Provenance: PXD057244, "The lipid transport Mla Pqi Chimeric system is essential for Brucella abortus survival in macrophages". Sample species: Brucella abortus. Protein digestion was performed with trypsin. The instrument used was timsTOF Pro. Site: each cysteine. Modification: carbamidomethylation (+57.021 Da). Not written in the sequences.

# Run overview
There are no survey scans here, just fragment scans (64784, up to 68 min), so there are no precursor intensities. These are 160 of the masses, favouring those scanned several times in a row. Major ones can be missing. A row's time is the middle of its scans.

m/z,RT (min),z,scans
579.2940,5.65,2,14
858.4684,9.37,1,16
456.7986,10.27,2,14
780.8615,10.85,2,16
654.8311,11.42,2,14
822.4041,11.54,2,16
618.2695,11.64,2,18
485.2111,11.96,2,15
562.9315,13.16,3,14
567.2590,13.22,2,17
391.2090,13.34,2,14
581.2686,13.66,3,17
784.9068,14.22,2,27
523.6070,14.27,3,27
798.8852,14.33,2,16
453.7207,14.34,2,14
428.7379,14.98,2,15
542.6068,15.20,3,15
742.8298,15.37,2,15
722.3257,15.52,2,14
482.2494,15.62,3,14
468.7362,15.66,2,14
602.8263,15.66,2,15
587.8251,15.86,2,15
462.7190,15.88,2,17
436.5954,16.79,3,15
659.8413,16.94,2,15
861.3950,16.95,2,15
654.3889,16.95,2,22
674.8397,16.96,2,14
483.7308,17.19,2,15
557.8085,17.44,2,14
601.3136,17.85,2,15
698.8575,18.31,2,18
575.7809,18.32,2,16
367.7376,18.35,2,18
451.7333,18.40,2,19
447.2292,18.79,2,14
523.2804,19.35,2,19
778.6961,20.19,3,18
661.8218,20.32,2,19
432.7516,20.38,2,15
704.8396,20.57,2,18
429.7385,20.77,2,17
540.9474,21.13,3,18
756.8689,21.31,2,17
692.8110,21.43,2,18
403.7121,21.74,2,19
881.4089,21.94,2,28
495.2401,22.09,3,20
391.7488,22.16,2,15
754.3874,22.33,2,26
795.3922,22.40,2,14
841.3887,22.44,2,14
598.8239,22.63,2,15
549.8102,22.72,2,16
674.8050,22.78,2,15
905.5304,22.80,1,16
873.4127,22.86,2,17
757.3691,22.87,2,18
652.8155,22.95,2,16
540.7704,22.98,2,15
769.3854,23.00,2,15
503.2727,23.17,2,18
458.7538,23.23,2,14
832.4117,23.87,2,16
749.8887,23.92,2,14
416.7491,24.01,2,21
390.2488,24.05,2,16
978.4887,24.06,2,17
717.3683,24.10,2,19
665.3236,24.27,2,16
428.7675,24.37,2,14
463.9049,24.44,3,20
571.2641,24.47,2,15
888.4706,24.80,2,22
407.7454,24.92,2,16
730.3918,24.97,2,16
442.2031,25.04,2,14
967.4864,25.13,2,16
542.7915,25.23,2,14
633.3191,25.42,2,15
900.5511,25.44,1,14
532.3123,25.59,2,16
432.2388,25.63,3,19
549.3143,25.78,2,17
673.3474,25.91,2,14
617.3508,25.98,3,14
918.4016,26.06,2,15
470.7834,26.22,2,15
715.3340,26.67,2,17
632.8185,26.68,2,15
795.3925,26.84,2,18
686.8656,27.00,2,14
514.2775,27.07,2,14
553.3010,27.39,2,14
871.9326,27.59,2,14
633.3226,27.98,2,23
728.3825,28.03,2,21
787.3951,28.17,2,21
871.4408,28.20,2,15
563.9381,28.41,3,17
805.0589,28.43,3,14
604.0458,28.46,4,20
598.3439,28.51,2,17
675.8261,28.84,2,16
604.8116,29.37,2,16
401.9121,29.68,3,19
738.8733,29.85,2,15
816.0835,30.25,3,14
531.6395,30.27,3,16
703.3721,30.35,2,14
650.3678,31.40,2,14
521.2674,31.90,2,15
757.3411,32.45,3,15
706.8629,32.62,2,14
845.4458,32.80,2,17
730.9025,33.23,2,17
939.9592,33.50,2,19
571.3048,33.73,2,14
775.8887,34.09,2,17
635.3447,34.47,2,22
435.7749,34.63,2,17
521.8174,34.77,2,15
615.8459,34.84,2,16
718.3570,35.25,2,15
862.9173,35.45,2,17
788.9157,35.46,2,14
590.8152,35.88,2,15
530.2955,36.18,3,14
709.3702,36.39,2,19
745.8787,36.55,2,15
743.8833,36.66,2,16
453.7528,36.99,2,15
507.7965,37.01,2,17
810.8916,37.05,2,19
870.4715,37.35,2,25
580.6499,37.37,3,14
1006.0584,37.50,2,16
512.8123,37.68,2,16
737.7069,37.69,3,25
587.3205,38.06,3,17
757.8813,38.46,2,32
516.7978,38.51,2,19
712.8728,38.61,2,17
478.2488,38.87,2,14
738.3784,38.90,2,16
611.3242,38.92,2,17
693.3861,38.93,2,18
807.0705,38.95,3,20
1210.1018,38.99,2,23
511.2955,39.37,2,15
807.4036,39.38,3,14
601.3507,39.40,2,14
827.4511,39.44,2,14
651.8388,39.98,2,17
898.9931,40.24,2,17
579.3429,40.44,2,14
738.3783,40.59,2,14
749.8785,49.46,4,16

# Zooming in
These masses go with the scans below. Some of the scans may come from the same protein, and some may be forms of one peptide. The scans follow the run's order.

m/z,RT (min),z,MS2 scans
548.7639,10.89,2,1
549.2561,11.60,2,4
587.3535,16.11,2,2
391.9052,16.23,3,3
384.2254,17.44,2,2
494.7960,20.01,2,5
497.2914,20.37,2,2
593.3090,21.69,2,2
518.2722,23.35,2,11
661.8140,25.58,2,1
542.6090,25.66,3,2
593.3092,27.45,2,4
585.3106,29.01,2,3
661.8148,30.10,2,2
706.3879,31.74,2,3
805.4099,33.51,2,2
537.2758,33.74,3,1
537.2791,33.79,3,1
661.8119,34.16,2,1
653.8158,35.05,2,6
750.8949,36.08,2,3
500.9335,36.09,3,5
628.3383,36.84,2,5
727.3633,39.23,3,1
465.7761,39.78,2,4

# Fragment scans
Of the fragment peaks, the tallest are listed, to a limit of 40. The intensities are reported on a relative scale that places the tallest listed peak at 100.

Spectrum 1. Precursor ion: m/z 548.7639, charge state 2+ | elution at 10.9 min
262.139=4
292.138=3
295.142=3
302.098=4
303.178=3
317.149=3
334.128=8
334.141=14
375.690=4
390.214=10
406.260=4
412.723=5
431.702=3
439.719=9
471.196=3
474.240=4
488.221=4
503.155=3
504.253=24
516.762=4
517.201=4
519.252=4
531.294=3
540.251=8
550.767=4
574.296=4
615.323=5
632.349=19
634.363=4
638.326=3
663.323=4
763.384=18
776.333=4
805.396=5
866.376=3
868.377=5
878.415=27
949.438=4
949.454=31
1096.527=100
Putative peptide: FADMKNSAGR - very high, 99%
Source protein: Probable cytosol aminopeptidase (pepA, Q57E51)
Peak assignments: 303.178 [y3], 390.214 [y4], 504.253 [y5], 632.349 [y6], 763.384 [y7], 878.415 [y8], 949.454 [y9], 334.141 [b3], 615.323 [y6-NH3], 776.333 [b7-H2O], 540.251 [prec-NH3++], 1096.527 [prec]

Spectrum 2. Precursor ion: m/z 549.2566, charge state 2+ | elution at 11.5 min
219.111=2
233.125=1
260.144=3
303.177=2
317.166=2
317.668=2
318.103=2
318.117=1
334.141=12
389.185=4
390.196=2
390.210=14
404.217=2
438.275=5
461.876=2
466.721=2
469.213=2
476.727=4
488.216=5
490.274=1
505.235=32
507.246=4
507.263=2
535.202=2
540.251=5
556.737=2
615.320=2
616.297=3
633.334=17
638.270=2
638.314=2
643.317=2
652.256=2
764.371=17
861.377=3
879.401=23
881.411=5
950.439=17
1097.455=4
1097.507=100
Against scan 1, this peptide measures about 0.99 Da heavier. The peaks in common include that scan's b3, y3 and y4. Shifted by that mass: scan 1's y5 to 505.235, y6 to 633.334, y7 to 764.371, y8 to 879.401, y9 to 950.439.
Putative peptide: FADMKN(deam)SAGR - very high, 98%
Source protein: Probable cytosol aminopeptidase (pepA, Q57E51)
Peak assignments: 303.177 [y3], 390.210 [y4], 505.235 [y5], 633.334 [y6], 317.166 [y6++], 764.371 [y7], 879.401 [y8], 950.439 [y9], 219.111 [b2], 334.141 [b3], 488.216 [y5-NH3], 615.320 [y6-H2O], 616.297 [y6-NH3], 861.377 [y8-H2O], 466.721 [y9-H2O++], 540.251 [prec-H2O++], 1097.507 [prec], 260.144 [internal MK]

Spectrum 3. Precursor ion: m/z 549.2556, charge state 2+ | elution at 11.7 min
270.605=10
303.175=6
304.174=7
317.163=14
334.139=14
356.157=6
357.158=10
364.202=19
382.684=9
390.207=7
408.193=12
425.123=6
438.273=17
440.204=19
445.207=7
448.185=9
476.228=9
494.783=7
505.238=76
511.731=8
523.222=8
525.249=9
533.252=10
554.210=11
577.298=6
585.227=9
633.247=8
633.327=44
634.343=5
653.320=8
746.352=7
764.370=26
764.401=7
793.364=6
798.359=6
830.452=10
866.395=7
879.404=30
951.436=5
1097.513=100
The same precursor as scan 2 and at about the same time. Recurring here: that scan's b3, y3, y4, y5, y6, y6++, y7 and y8.
Putative peptide: FADMKN(deam)SAGR - very high, 98%
Source protein: Probable cytosol aminopeptidase (pepA, Q57E51)
Peak assignments: 303.175 [y3], 390.207 [y4], 505.238 [y5], 633.327 [y6], 317.163 [y6++], 764.370 [y7], 382.684 [y7++], 879.404 [y8], 440.204 [y8++], 334.139 [b3], 746.352 [y7-H2O]

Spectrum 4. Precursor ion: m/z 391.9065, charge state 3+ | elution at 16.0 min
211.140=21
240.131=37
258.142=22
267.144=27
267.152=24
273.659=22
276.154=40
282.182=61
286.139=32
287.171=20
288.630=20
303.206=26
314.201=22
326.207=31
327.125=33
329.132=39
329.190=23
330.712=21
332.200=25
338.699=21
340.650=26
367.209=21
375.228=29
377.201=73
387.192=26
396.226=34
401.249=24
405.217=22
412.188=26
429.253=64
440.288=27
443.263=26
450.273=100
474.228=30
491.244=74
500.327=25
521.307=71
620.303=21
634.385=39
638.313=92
Putative peptide: GKEKPIAFVGK - very high, 99%
Source protein: Probable cytosol aminopeptidase (pepA, Q57E51)
Peak assignments: 303.206 [y3], 450.273 [y4], 521.307 [y5], 634.385 [y6], 443.263 [b4], 287.171 [a3]

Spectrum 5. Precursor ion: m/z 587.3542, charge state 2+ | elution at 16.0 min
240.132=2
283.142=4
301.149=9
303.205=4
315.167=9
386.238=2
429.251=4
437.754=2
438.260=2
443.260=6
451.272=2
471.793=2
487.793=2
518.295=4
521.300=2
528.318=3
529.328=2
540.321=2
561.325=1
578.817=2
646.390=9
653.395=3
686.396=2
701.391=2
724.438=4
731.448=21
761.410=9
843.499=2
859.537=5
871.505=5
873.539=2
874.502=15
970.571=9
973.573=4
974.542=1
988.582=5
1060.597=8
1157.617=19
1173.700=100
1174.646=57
Same neutral mass as scan 4, in a different charge state and at about the same time. Shared peaks include scan 4's b4, y3 and y5.
Putative peptide: GKEKPIAFVGK - very high, 99%
Source protein: Probable cytosol aminopeptidase (pepA, Q57E51)
Peak assignments: 303.205 [y3], 521.300 [y5], 731.448 [y7], 859.537 [y8], 988.582 [y9], 315.167 [b3], 443.260 [b4], 540.321 [b5], 653.395 [b6], 724.438 [b7], 871.505 [b8], 970.571 [b9], 1173.700 [prec], 386.238 [internal KEK], 429.251 [internal PIAF], 528.318 [internal PIAFV]
Another precursor seems to contribute: NSVIDKETIR, 2+, precursor 587.82. Ions: 301.149 [b3], 518.295 [y4], 646.390 [y5], 761.410 [y6], 874.502 [y7], 973.573 [y8], 1060.597 [y9]

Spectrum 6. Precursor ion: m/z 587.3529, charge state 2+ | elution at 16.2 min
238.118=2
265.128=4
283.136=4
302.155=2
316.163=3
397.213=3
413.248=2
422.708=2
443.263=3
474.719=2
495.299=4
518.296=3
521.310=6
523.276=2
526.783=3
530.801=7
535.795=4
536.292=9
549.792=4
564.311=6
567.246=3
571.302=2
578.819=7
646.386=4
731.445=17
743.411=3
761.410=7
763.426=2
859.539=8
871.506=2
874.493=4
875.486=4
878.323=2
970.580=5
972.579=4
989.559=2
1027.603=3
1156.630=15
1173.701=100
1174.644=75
The same precursor as scan 5 and at about the same time. The peaks in common include scan 5's b4, b8, b9, y5, y7 and y8.
Putative peptide: GKEKPIAFVGK - high, 90%
Source protein: Probable cytosol aminopeptidase (pepA, Q57E51)
Peak assignments: 521.310 [y5], 731.445 [y7], 859.539 [y8], 443.263 [b4], 871.506 [b8], 970.580 [b9], 1027.603 [b10], 1173.701 [prec]

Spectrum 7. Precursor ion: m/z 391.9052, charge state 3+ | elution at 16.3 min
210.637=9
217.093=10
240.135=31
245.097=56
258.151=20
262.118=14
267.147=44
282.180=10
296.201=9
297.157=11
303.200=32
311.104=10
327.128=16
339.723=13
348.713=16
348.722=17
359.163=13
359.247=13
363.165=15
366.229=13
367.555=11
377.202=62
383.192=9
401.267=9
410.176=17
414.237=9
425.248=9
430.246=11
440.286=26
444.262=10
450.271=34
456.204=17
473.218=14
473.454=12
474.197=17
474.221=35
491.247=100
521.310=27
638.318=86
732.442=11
Same precursor as scan 4 and at about the same time. Shared peaks include scan 4's y3, y4 and y5.
Putative peptide: GKEKPIAFVGK - high, 90%
Source protein: Probable cytosol aminopeptidase (pepA, Q57E51)
Peak assignments: 303.200 [y3], 450.271 [y4], 521.310 [y5], 366.229 [y7++], 297.157 [b3-H2O], 425.248 [b4-H2O]

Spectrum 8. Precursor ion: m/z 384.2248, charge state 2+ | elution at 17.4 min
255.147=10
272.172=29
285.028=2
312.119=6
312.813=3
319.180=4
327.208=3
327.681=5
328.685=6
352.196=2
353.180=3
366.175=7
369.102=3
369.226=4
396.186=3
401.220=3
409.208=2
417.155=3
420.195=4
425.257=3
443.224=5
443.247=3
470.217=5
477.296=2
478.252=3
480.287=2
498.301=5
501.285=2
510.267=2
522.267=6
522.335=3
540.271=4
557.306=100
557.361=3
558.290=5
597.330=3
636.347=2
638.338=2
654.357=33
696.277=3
Putative peptide: LPGVEPR - high, 95%
Source protein: Endonuclease/exonuclease/phosphatase family protein (BruAb2_0999, Q576Q6)
Peak assignments: 272.172 [y2], 401.220 [y3], 557.306 [y5], 654.357 [y6], 327.681 [y6++], 255.147 [y2-NH3], 540.271 [y5-NH3], 636.347 [y6-H2O]

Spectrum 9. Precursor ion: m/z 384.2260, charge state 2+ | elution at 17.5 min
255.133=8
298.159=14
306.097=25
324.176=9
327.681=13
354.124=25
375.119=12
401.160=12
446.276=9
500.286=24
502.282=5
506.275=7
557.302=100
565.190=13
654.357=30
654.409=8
The same precursor as scan 8 and at about the same time. Recurring here: that scan's y5, y6 and y6++.
Putative peptide: LPGVEPR - high, 95%
Source protein: Endonuclease/exonuclease/phosphatase family protein (BruAb2_0999, Q576Q6)
Peak assignments: 500.286 [y4], 557.302 [y5], 654.357 [y6], 327.681 [y6++]

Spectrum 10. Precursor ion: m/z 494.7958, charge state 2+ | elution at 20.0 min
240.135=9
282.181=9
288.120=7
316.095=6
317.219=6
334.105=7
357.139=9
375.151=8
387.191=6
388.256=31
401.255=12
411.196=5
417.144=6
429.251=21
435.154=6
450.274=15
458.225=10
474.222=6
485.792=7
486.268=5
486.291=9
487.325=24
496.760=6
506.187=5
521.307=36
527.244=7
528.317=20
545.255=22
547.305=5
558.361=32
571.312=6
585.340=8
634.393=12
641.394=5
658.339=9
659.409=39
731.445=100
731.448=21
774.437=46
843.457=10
Relative to scan 4, the neutral mass is about 185.12 Da lighter. Recurring here: that scan's y4, y5 and y6.
Putative peptide: EKPIAFVGK - very high, 99%
Source protein: Probable cytosol aminopeptidase (pepA, Q57E51)
Peak assignments: 450.274 [y4], 521.307 [y5], 634.393 [y6], 731.445 [y7], 240.135 [b2-H2O], 485.792 [prec-H2O++], 486.291 [prec-NH3++], 282.181 [internal PIA], 429.251 [internal PIAF], 528.317 [internal PIAFV], 585.340 [internal PIAFVG]

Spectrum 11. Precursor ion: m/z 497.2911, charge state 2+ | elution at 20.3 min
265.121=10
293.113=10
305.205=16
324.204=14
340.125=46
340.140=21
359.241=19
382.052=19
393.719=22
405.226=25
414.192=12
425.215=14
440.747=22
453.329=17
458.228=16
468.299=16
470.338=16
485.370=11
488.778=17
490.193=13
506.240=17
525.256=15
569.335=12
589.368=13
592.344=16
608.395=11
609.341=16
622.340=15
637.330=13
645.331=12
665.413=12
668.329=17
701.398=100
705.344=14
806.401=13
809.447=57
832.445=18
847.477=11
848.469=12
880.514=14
Putative peptide: LASDHLPIK - very high, 98%
Source protein: Endonuclease/exonuclease/phosphatase family protein (BruAb2_0999, Q576Q6)
Peak assignments: 470.338 [y4], 809.447 [y7], 405.226 [y7++], 440.747 [y8++], 637.330 [b6], 847.477 [b8], 506.240 [b5-H2O], 488.778 [prec-NH3++], 340.125 [internal SDH]

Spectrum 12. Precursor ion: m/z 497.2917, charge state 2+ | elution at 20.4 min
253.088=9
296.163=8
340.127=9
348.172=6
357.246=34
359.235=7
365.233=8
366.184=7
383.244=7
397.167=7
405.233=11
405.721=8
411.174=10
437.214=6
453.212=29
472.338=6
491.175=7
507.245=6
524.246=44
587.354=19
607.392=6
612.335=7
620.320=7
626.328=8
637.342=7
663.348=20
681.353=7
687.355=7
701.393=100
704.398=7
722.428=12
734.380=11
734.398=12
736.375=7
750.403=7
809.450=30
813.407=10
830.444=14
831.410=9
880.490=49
Same precursor as scan 11 and at about the same time. The peaks in common include that scan's b6, y7 and y7++.
Putative peptide: LASDHLPIK - very high, 99%
Source protein: Endonuclease/exonuclease/phosphatase family protein (BruAb2_0999, Q576Q6)
Peak assignments: 357.246 [y3], 607.392 [y5], 722.428 [y6], 809.450 [y7], 405.233 [y7++], 880.490 [y8], 524.246 [b5], 637.342 [b6], 734.380 [b7], 704.398 [y6-H2O], 340.127 [internal SDH], 453.212 [internal SDHL]

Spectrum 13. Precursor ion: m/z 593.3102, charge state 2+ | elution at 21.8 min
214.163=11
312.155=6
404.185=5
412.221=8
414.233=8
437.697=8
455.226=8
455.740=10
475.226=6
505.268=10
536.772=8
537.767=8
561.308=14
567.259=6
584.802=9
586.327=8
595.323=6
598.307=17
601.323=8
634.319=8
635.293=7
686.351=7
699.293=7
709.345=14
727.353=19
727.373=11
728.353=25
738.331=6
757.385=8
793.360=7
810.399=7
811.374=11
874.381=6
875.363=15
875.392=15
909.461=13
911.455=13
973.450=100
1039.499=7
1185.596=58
Putative peptide: LVVM(ox)EWHGAK - very high, 99%
Source protein: Probable cytosol aminopeptidase (pepA, Q57E51)
Peak assignments: 598.307 [y5], 727.353 [y6], 874.381 [y7], 437.697 [y7++], 973.450 [y8], 536.772 [y9++], 911.455 [b7], 1039.499 [b9], 709.345 [y6-H2O], 909.461 [y8-CH4SO], 561.308 [prec-CH4SO++], 584.802 [prec-NH3++]

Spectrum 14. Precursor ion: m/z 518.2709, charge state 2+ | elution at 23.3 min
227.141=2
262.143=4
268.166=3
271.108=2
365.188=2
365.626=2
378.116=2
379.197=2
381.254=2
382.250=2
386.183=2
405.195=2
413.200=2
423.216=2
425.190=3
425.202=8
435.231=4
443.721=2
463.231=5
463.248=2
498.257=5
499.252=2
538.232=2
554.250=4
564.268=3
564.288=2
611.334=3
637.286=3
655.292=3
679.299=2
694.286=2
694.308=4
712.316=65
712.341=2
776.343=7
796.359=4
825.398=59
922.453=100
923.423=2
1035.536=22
Putative peptide: LPLGTEYDK - very high, 99%
Source protein: Probable cytosol aminopeptidase (pepA, Q57E51)
Peak assignments: 262.143 [y2], 425.202 [y3], 554.250 [y4], 655.292 [y5], 712.316 [y6], 825.398 [y7], 413.200 [y7++], 922.453 [y8], 381.254 [b4], 611.334 [b6], 637.286 [y5-H2O], 694.308 [y6-H2O], 1035.536 [prec], 268.166 [internal PLG], 498.257 [internal PLGTE]

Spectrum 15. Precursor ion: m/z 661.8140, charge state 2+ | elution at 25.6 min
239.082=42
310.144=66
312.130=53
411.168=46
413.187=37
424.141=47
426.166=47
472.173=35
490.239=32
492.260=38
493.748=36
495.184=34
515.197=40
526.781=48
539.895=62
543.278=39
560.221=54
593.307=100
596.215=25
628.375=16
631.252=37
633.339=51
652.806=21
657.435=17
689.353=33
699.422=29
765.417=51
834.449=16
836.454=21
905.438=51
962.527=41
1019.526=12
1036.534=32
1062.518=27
Putative peptide: GDMGGAAAVTGLM(ox)R - very high, 99%
Source protein: Probable cytosol aminopeptidase (pepA, Q57E51)
Peak assignments: 492.260 [y4], 593.307 [y5], 834.449 [y8], 1019.526 [y11], 560.221 [b7], 631.252 [b8], 628.375 [y6-CH4SO], 652.806 [prec-H2O++]

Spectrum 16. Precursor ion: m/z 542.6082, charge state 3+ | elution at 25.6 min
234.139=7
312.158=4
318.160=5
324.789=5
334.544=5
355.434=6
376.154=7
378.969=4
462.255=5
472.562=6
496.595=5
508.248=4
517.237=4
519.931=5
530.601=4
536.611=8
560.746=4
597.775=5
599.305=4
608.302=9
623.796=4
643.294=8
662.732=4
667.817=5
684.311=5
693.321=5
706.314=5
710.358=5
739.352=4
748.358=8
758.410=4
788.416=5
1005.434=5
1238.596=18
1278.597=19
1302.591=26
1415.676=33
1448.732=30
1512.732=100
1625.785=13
Against scan 14, this peptide measures about 590.28 Da heavier. Moved by the same mass: that scan's y6 to 1302.591 (y11 here), y7 to 1415.676 (y12 here), y8 to 1512.732 (y13 here).
Putative peptide: LPLGTEYDKM(ox)IDSK - high, 90%
Source protein: Probable cytosol aminopeptidase (pepA, Q57E51)
Peak assignments: 462.255 [y4], 508.248 [y8++], 1302.591 [y11], 1415.676 [y12], 472.562 [y12+++], 1512.732 [y13], 788.416 [y7-CH4SO], 1238.596 [y11-CH4SO], 643.294 [y11-NH3++], 1448.732 [y13-CH4SO], 748.358 [y13-NH3++], 536.611 [prec-H2O+++], 376.154 [internal M(ox)ID]

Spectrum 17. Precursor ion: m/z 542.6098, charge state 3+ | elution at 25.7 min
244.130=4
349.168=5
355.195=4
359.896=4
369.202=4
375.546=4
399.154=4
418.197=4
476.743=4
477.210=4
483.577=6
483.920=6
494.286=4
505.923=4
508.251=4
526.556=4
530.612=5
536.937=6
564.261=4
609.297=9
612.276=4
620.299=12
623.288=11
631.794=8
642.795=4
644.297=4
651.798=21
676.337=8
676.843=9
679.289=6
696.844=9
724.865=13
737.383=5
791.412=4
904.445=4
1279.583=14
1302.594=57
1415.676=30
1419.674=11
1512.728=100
Same precursor as scan 16 and at about the same time. Recurring here: scan 16's y8++, y11, y12 and y13.
Putative peptide: LPLGTEYDKM(ox)IDSK - very high, 99%
Source protein: Probable cytosol aminopeptidase (pepA, Q57E51)
Peak assignments: 349.168 [y3], 609.297 [y5], 737.383 [y6], 369.202 [y6++], 508.251 [y8++], 623.288 [y10++], 1302.594 [y11], 651.798 [y11++], 1415.676 [y12], 1512.728 [y13], 696.844 [b12++], 418.197 [y7-NH3++], 564.261 [y9-NH3++], 642.795 [y11-H2O++], 536.937 [prec-NH3+++], 244.130 [internal DK]

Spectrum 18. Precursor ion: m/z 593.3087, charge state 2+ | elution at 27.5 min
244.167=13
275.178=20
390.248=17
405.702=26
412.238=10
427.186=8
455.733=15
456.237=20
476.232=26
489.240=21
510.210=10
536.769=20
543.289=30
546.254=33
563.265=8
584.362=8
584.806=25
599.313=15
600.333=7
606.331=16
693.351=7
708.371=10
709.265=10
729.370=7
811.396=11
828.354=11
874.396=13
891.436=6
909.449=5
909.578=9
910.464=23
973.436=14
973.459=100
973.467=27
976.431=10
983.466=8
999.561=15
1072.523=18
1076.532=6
The same precursor as scan 13, but 6 min later. Shared peaks include that scan's y7, y8 and y9++.
Putative peptide: LVVM(ox)EWHGAK - high, 90%
Source protein: Probable cytosol aminopeptidase (pepA, Q57E51)
Peak assignments: 275.178 [y3], 412.238 [y4], 874.396 [y7], 973.459 [y8], 1072.523 [y9], 536.769 [y9++], 456.237 [b7++], 584.806 [prec-NH3++], 510.210 [internal EWHG]

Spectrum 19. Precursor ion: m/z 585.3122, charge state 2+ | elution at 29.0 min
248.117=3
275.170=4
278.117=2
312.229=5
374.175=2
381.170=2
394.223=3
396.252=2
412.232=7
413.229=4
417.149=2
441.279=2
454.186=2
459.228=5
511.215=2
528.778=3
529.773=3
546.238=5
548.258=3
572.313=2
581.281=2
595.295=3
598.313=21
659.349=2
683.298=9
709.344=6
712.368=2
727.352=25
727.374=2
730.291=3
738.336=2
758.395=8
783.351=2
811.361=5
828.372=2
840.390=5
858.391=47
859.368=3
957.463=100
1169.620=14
Against scan 18, this peptide measures about 15.99 Da lighter. Recurring here: scan 18's y3 and y4. Shifted by that mass, divided by the ion's charge: that scan's y7 to 858.391, y8 to 957.463, y9++ to 528.778.
Putative peptide: LVVMEWHGAK - very high, 99%
Source protein: Probable cytosol aminopeptidase (pepA, Q57E51)
Peak assignments: 275.170 [y3], 412.232 [y4], 598.313 [y5], 727.352 [y6], 858.391 [y7], 957.463 [y8], 528.778 [y9++], 312.229 [b3], 572.313 [b5], 758.395 [b6], 394.223 [y4-H2O], 581.281 [y5-NH3], 709.344 [y6-H2O], 840.390 [y7-H2O], 1169.620 [prec], 381.170 [internal WHG], 459.228 [internal VVME], 546.238 [internal VMEW]

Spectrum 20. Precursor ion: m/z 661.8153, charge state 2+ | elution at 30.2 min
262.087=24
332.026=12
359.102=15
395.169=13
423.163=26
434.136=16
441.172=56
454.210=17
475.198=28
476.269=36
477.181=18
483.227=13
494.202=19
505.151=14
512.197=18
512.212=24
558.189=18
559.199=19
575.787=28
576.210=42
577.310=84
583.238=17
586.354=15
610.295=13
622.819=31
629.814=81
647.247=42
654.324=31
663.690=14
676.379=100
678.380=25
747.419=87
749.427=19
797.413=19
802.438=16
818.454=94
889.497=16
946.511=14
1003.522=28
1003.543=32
Putative peptide: GDM(ox)GGAAAVTGLMR - very high, 99%
Source protein: Probable cytosol aminopeptidase (pepA, Q57E51)
Peak assignments: 476.269 [y4], 577.310 [y5], 676.379 [y6], 747.419 [y7], 818.454 [y8], 889.497 [y9], 946.511 [y10], 1003.543 [y11], 575.787 [y12++], 434.136 [b5], 576.210 [b7], 647.247 [b8], 359.102 [b4-H2O], 441.172 [b6-CH4SO], 512.212 [b7-CH4SO], 558.189 [b7-H2O], 629.814 [prec-CH4SO++], 262.087 [internal M(ox)GG]

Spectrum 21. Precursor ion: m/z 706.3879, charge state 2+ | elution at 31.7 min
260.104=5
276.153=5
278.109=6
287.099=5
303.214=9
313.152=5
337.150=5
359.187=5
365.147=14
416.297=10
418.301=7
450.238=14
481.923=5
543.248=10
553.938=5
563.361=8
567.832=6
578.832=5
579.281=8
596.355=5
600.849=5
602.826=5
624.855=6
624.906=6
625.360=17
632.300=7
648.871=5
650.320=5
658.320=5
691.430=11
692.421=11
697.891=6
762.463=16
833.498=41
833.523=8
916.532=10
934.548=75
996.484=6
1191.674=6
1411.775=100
Putative peptide: YGGSITAAQFLKR - very high, 99%
Source protein: Probable cytosol aminopeptidase (pepA, Q57E51)
Peak assignments: 303.214 [y2], 416.297 [y3], 563.361 [y4], 691.430 [y5], 762.463 [y6], 833.498 [y7], 934.548 [y8], 567.832 [y10++], 1191.674 [y11], 596.355 [y11++], 624.855 [y12++], 278.109 [b3], 365.147 [b4], 579.281 [b6], 650.320 [b7], 996.484 [b10], 916.532 [y8-H2O], 260.104 [b3-H2O], 632.300 [b7-H2O], 337.150 [a4], 1411.775 [prec]

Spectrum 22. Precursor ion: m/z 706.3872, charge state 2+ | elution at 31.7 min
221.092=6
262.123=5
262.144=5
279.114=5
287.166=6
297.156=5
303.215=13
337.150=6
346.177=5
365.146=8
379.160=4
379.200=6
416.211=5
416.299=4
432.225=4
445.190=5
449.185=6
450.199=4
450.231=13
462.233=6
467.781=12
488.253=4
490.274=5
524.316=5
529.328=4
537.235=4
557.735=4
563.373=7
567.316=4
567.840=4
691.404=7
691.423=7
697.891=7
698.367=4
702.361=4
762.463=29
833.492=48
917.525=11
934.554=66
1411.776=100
The same precursor as scan 21 and at about the same time. Recurring here: that scan's y2, y3, y4, y5, y6, y7, y8 and y10++.
Putative peptide: YGGSITAAQFLKR - very high, 99%
Source protein: Probable cytosol aminopeptidase (pepA, Q57E51)
Peak assignments: 303.215 [y2], 416.299 [y3], 563.373 [y4], 691.423 [y5], 762.463 [y6], 833.492 [y7], 934.554 [y8], 467.781 [y8++], 524.316 [y9++], 567.840 [y10++], 221.092 [b2], 365.146 [b4], 917.525 [y8-NH3], 337.150 [a4], 1411.776 [prec]

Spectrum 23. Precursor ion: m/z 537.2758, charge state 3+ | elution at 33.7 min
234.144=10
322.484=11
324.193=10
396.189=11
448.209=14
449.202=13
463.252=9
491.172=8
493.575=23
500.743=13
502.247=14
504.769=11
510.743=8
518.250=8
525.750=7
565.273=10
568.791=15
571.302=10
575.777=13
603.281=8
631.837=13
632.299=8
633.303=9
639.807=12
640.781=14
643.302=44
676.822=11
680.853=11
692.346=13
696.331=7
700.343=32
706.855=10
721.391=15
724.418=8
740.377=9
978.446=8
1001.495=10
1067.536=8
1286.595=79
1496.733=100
Compared with scan 17, this peptide measures about 16.00 Da lighter. Moved by the same mass: that scan's y6 to 721.391, y11 to 1286.595, y13 to 1496.733.
Putative peptide: LPLGTEYDKMIDSK - high, 90%
Source protein: Probable cytosol aminopeptidase (pepA, Q57E51)
Peak assignments: 234.144 [y2], 721.391 [y6], 1286.595 [y11], 700.343 [y12++], 1496.733 [y13]

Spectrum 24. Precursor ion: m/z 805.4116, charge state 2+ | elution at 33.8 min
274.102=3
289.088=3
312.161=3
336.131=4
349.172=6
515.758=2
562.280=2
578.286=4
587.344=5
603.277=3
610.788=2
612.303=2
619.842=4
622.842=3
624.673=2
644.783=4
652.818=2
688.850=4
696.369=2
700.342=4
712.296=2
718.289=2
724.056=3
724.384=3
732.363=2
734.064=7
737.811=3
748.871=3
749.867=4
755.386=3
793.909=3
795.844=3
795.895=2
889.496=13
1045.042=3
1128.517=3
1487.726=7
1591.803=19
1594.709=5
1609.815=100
Putative peptide: LPLGTEYDKMIDSK - high, 90%
Source protein: Probable cytosol aminopeptidase (pepA, Q57E51)
Peak assignments: 349.172 [y3], 1128.517 [y9], 700.342 [y12++], 748.871 [y13++], 688.850 [b12++], 732.363 [b13++], 1609.815 [prec]

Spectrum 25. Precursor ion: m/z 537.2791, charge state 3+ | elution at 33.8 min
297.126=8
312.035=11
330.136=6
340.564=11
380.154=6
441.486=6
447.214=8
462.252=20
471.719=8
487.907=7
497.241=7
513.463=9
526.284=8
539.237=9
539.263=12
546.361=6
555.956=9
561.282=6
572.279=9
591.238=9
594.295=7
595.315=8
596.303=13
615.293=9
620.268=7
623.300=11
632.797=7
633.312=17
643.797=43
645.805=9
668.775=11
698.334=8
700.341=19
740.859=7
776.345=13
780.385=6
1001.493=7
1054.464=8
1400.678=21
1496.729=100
Relative to scan 17, the neutral mass is about 15.99 Da lighter. Moved by the same mass, divided by the ion's charge: that scan's y10++ to 615.293, y11++ to 643.797, y13 to 1496.729.
Putative peptide: LPLGTEYDKMIDSK - high, 90%
Source protein: Probable cytosol aminopeptidase (pepA, Q57E51)
Peak assignments: 462.252 [y4], 615.293 [y10++], 643.797 [y11++], 700.341 [y12++], 1496.729 [y13]

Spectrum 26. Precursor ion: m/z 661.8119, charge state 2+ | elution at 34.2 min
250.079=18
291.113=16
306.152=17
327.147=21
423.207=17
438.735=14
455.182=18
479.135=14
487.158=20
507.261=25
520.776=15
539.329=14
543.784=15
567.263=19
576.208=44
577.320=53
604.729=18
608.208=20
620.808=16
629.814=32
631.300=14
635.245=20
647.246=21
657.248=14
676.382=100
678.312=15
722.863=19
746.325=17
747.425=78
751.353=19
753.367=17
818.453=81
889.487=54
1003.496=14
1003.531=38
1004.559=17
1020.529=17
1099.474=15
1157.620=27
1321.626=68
Same precursor as scan 20, but 4 min later. Recurring here: that scan's b7, b8, y5, y6, y7, y8, y9 and y11.
Putative peptide: GDM(ox)GGAAAVTGLMR - high, 90%
Source protein: Probable cytosol aminopeptidase (pepA, Q57E51)
Peak assignments: 577.320 [y5], 676.382 [y6], 747.425 [y7], 818.453 [y8], 889.487 [y9], 1003.531 [y11], 576.208 [b7], 647.246 [b8], 746.325 [b9], 487.158 [b6-H2O], 629.814 [prec-CH4SO++]

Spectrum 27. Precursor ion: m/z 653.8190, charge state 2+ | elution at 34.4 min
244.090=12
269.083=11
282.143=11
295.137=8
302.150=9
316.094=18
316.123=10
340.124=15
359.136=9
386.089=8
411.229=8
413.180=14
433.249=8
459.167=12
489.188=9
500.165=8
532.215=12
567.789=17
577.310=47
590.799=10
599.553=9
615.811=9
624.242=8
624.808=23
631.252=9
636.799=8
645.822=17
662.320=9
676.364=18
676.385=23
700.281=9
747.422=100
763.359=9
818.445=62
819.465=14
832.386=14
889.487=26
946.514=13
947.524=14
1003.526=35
Compared with scan 26, the neutral mass is about 15.99 Da lighter. Recurring here: that scan's y5, y6, y7, y8, y9 and y11. Shifted by that mass: scan 26's b8 to 631.252.
Putative peptide: GDMGGAAAVTGLMR - very high, 99%
Source protein: Probable cytosol aminopeptidase (pepA, Q57E51)
Peak assignments: 577.310 [y5], 676.385 [y6], 747.422 [y7], 818.445 [y8], 889.487 [y9], 946.514 [y10], 1003.526 [y11], 567.789 [y12++], 631.252 [b8], 302.150 [internal GLM], 947.524 [y10 iso1]

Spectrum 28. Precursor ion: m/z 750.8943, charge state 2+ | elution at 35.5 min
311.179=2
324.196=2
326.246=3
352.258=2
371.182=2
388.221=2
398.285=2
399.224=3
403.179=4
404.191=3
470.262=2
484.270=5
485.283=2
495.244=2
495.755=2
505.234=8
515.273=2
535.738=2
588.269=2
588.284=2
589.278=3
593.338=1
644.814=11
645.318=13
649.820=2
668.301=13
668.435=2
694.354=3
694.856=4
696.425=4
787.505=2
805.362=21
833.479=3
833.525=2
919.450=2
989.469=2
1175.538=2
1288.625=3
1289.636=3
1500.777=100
Putative peptide: LVLADALHYTNDR - very high, 99%
Source protein: Probable cytosol aminopeptidase (pepA, Q57E51)
Peak assignments: 404.191 [y3], 505.234 [y4], 668.301 [y5], 805.362 [y6], 403.179 [y6++], 989.469 [y8], 495.244 [y8++], 1175.538 [y10], 588.269 [y10++], 1288.625 [y11], 644.814 [y11++], 694.354 [y12++], 326.246 [b3], 696.425 [b7], 833.479 [b8], 668.435 [a7], 1500.777 [prec], 399.224 [internal VLAD], 645.318 [y11++ iso1], 694.856 [y12++ iso1], 1289.636 [y11 iso1]

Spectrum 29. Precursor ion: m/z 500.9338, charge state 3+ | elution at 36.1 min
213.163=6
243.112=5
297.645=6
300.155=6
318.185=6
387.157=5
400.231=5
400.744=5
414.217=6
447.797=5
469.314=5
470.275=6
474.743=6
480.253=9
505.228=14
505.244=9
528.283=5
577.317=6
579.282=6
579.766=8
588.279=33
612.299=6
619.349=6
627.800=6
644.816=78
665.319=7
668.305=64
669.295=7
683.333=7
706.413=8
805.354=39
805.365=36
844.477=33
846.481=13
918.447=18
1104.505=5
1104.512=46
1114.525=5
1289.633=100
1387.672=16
The same neutral mass as scan 28, in a different charge state. Recurring here: that scan's y4, y5, y6, y10++ and y11++.
Putative peptide: LVLADALHYTNDR - very high, 99%
Source protein: Probable cytosol aminopeptidase (pepA, Q57E51)
Peak assignments: 505.244 [y4], 668.305 [y5], 805.354 [y6], 918.447 [y7], 1104.505 [y9], 588.279 [y10++], 644.816 [y11++], 1387.672 [y12], 213.163 [b2], 387.157 [y3-NH3], 579.282 [y10-H2O++], 579.766 [y10-NH3++], 300.155 [internal LAD], 414.217 [internal LHY]

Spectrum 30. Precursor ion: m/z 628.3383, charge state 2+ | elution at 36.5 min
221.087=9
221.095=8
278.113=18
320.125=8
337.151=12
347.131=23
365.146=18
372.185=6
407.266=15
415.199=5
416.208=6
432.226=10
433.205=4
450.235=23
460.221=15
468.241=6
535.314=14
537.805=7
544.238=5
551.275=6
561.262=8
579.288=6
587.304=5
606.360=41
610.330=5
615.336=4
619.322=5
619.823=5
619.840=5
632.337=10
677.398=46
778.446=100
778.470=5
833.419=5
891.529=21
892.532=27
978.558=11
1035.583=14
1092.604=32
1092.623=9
Compared with scan 22, the neutral mass is about 156.10 Da lighter. Recurring here: that scan's b2 and b4. Moved by the same mass: that scan's y4 to 407.266 (y3 here), y5 to 535.314 (y4 here), y6 to 606.360 (y5 here), y7 to 677.398 (y6 here), y8 to 778.446 (y7 here).
Putative peptide: YGGSITAAQFLK - very high, 99%
Source protein: Probable cytosol aminopeptidase (pepA, Q57E51)
Peak assignments: 407.266 [y3], 535.314 [y4], 606.360 [y5], 677.398 [y6], 778.446 [y7], 891.529 [y8], 978.558 [y9], 1035.583 [y10], 1092.604 [y11], 221.095 [b2], 278.113 [b3], 365.146 [b4], 537.805 [y11-H2O++], 347.131 [b4-H2O], 460.221 [b5-H2O], 561.262 [b6-H2O], 337.151 [a4], 619.322 [prec-H2O++], 619.823 [prec-NH3++], 372.185 [internal TAAQ]

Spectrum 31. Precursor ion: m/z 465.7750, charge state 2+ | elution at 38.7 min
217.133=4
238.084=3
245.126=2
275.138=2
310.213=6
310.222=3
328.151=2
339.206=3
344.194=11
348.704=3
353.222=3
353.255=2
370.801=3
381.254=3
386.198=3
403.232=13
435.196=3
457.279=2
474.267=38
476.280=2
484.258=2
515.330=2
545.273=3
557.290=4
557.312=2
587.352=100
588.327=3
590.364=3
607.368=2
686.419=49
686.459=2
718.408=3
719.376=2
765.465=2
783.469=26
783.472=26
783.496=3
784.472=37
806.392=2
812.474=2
Putative peptide: FPVLALDR - very high, 99%
Source protein: Endonuclease/exonuclease/phosphatase family protein (BruAb2_0999, Q576Q6)
Peak assignments: 403.232 [y3], 474.267 [y4], 587.352 [y5], 686.419 [y6], 783.472 [y7], 245.126 [b2], 344.194 [b3], 457.279 [b4], 386.198 [y3-NH3], 765.465 [y7-H2O], 217.133 [a2], 310.213 [internal PVL]

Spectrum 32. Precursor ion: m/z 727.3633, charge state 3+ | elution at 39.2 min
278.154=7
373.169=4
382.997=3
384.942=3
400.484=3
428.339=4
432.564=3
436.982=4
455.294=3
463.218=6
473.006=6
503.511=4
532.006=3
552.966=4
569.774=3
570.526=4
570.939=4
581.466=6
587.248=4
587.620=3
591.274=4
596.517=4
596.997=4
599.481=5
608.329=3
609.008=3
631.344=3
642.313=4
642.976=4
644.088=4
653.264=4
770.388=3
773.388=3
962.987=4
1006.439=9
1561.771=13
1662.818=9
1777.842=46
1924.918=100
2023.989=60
Putative peptide: GVVFDTGGISIKPAANMEDMK - high, 90%
Source protein: Probable cytosol aminopeptidase (pepA, Q57E51)
Peak assignments: 278.154 [y2], 653.264 [y5], 1006.439 [y9], 1561.771 [y15], 1662.818 [y16], 1777.842 [y17], 1924.918 [y18], 642.313 [y18+++], 2023.989 [y19], 463.218 [internal VFDT]

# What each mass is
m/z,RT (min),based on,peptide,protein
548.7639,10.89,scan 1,FADMKNSAGR,pepA
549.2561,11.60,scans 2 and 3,FADMKN(deam)SAGR,pepA
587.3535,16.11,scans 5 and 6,GKEKPIAFVGK,pepA
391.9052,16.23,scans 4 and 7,GKEKPIAFVGK,pepA
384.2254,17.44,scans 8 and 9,LPGVEPR,Endonuclease/exonuclease/phosphatase family protein (Q576Q6)
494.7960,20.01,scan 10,EKPIAFVGK,pepA
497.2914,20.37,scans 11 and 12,LASDHLPIK,Endonuclease/exonuclease/phosphatase family protein (Q576Q6)
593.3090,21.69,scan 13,LVVM(ox)EWHGAK,pepA
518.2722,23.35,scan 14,LPLGTEYDK,pepA
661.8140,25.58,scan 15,GDMGGAAAVTGLM(ox)R,pepA
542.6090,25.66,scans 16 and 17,LPLGTEYDKM(ox)IDSK,pepA
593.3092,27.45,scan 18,LVVM(ox)EWHGAK,pepA
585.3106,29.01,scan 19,LVVMEWHGAK,pepA
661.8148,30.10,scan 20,GDM(ox)GGAAAVTGLMR,pepA
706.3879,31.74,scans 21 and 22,YGGSITAAQFLKR,pepA
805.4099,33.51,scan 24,LPLGTEYDKMIDSK,pepA
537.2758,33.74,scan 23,LPLGTEYDKMIDSK,pepA
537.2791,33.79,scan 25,LPLGTEYDKMIDSK,pepA
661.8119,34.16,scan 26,GDM(ox)GGAAAVTGLMR,pepA
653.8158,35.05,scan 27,GDMGGAAAVTGLMR,pepA
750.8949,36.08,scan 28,LVLADALHYTNDR,pepA
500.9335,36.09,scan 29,LVLADALHYTNDR,pepA
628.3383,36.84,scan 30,YGGSITAAQFLK,pepA
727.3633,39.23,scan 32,GVVFDTGGISIKPAANMEDMK,pepA
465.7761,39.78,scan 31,FPVLALDR,Endonuclease/exonuclease/phosphatase family protein (Q576Q6)

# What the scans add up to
- Scans 1, 2, 3, 4, 5, 6, 7, 10, 13, 14, 15, 16, 17, 18, 19, 20, 21, 22, 23, 24, 25, 26, 27, 28, 29, 30 and 32: 11 peptides of Probable cytosol aminopeptidase (pepA, Q57E51). These scans cover residues 243-298, 350-362 and 414-450 of its 497 residues.
- Scans 8, 9, 11, 12 and 31: 3 peptides of Endonuclease/exonuclease/phosphatase family protein (BruAb2_0999, Q576Q6). These scans cover residues 132-138, 223-230 and 252-260 of its 285 residues.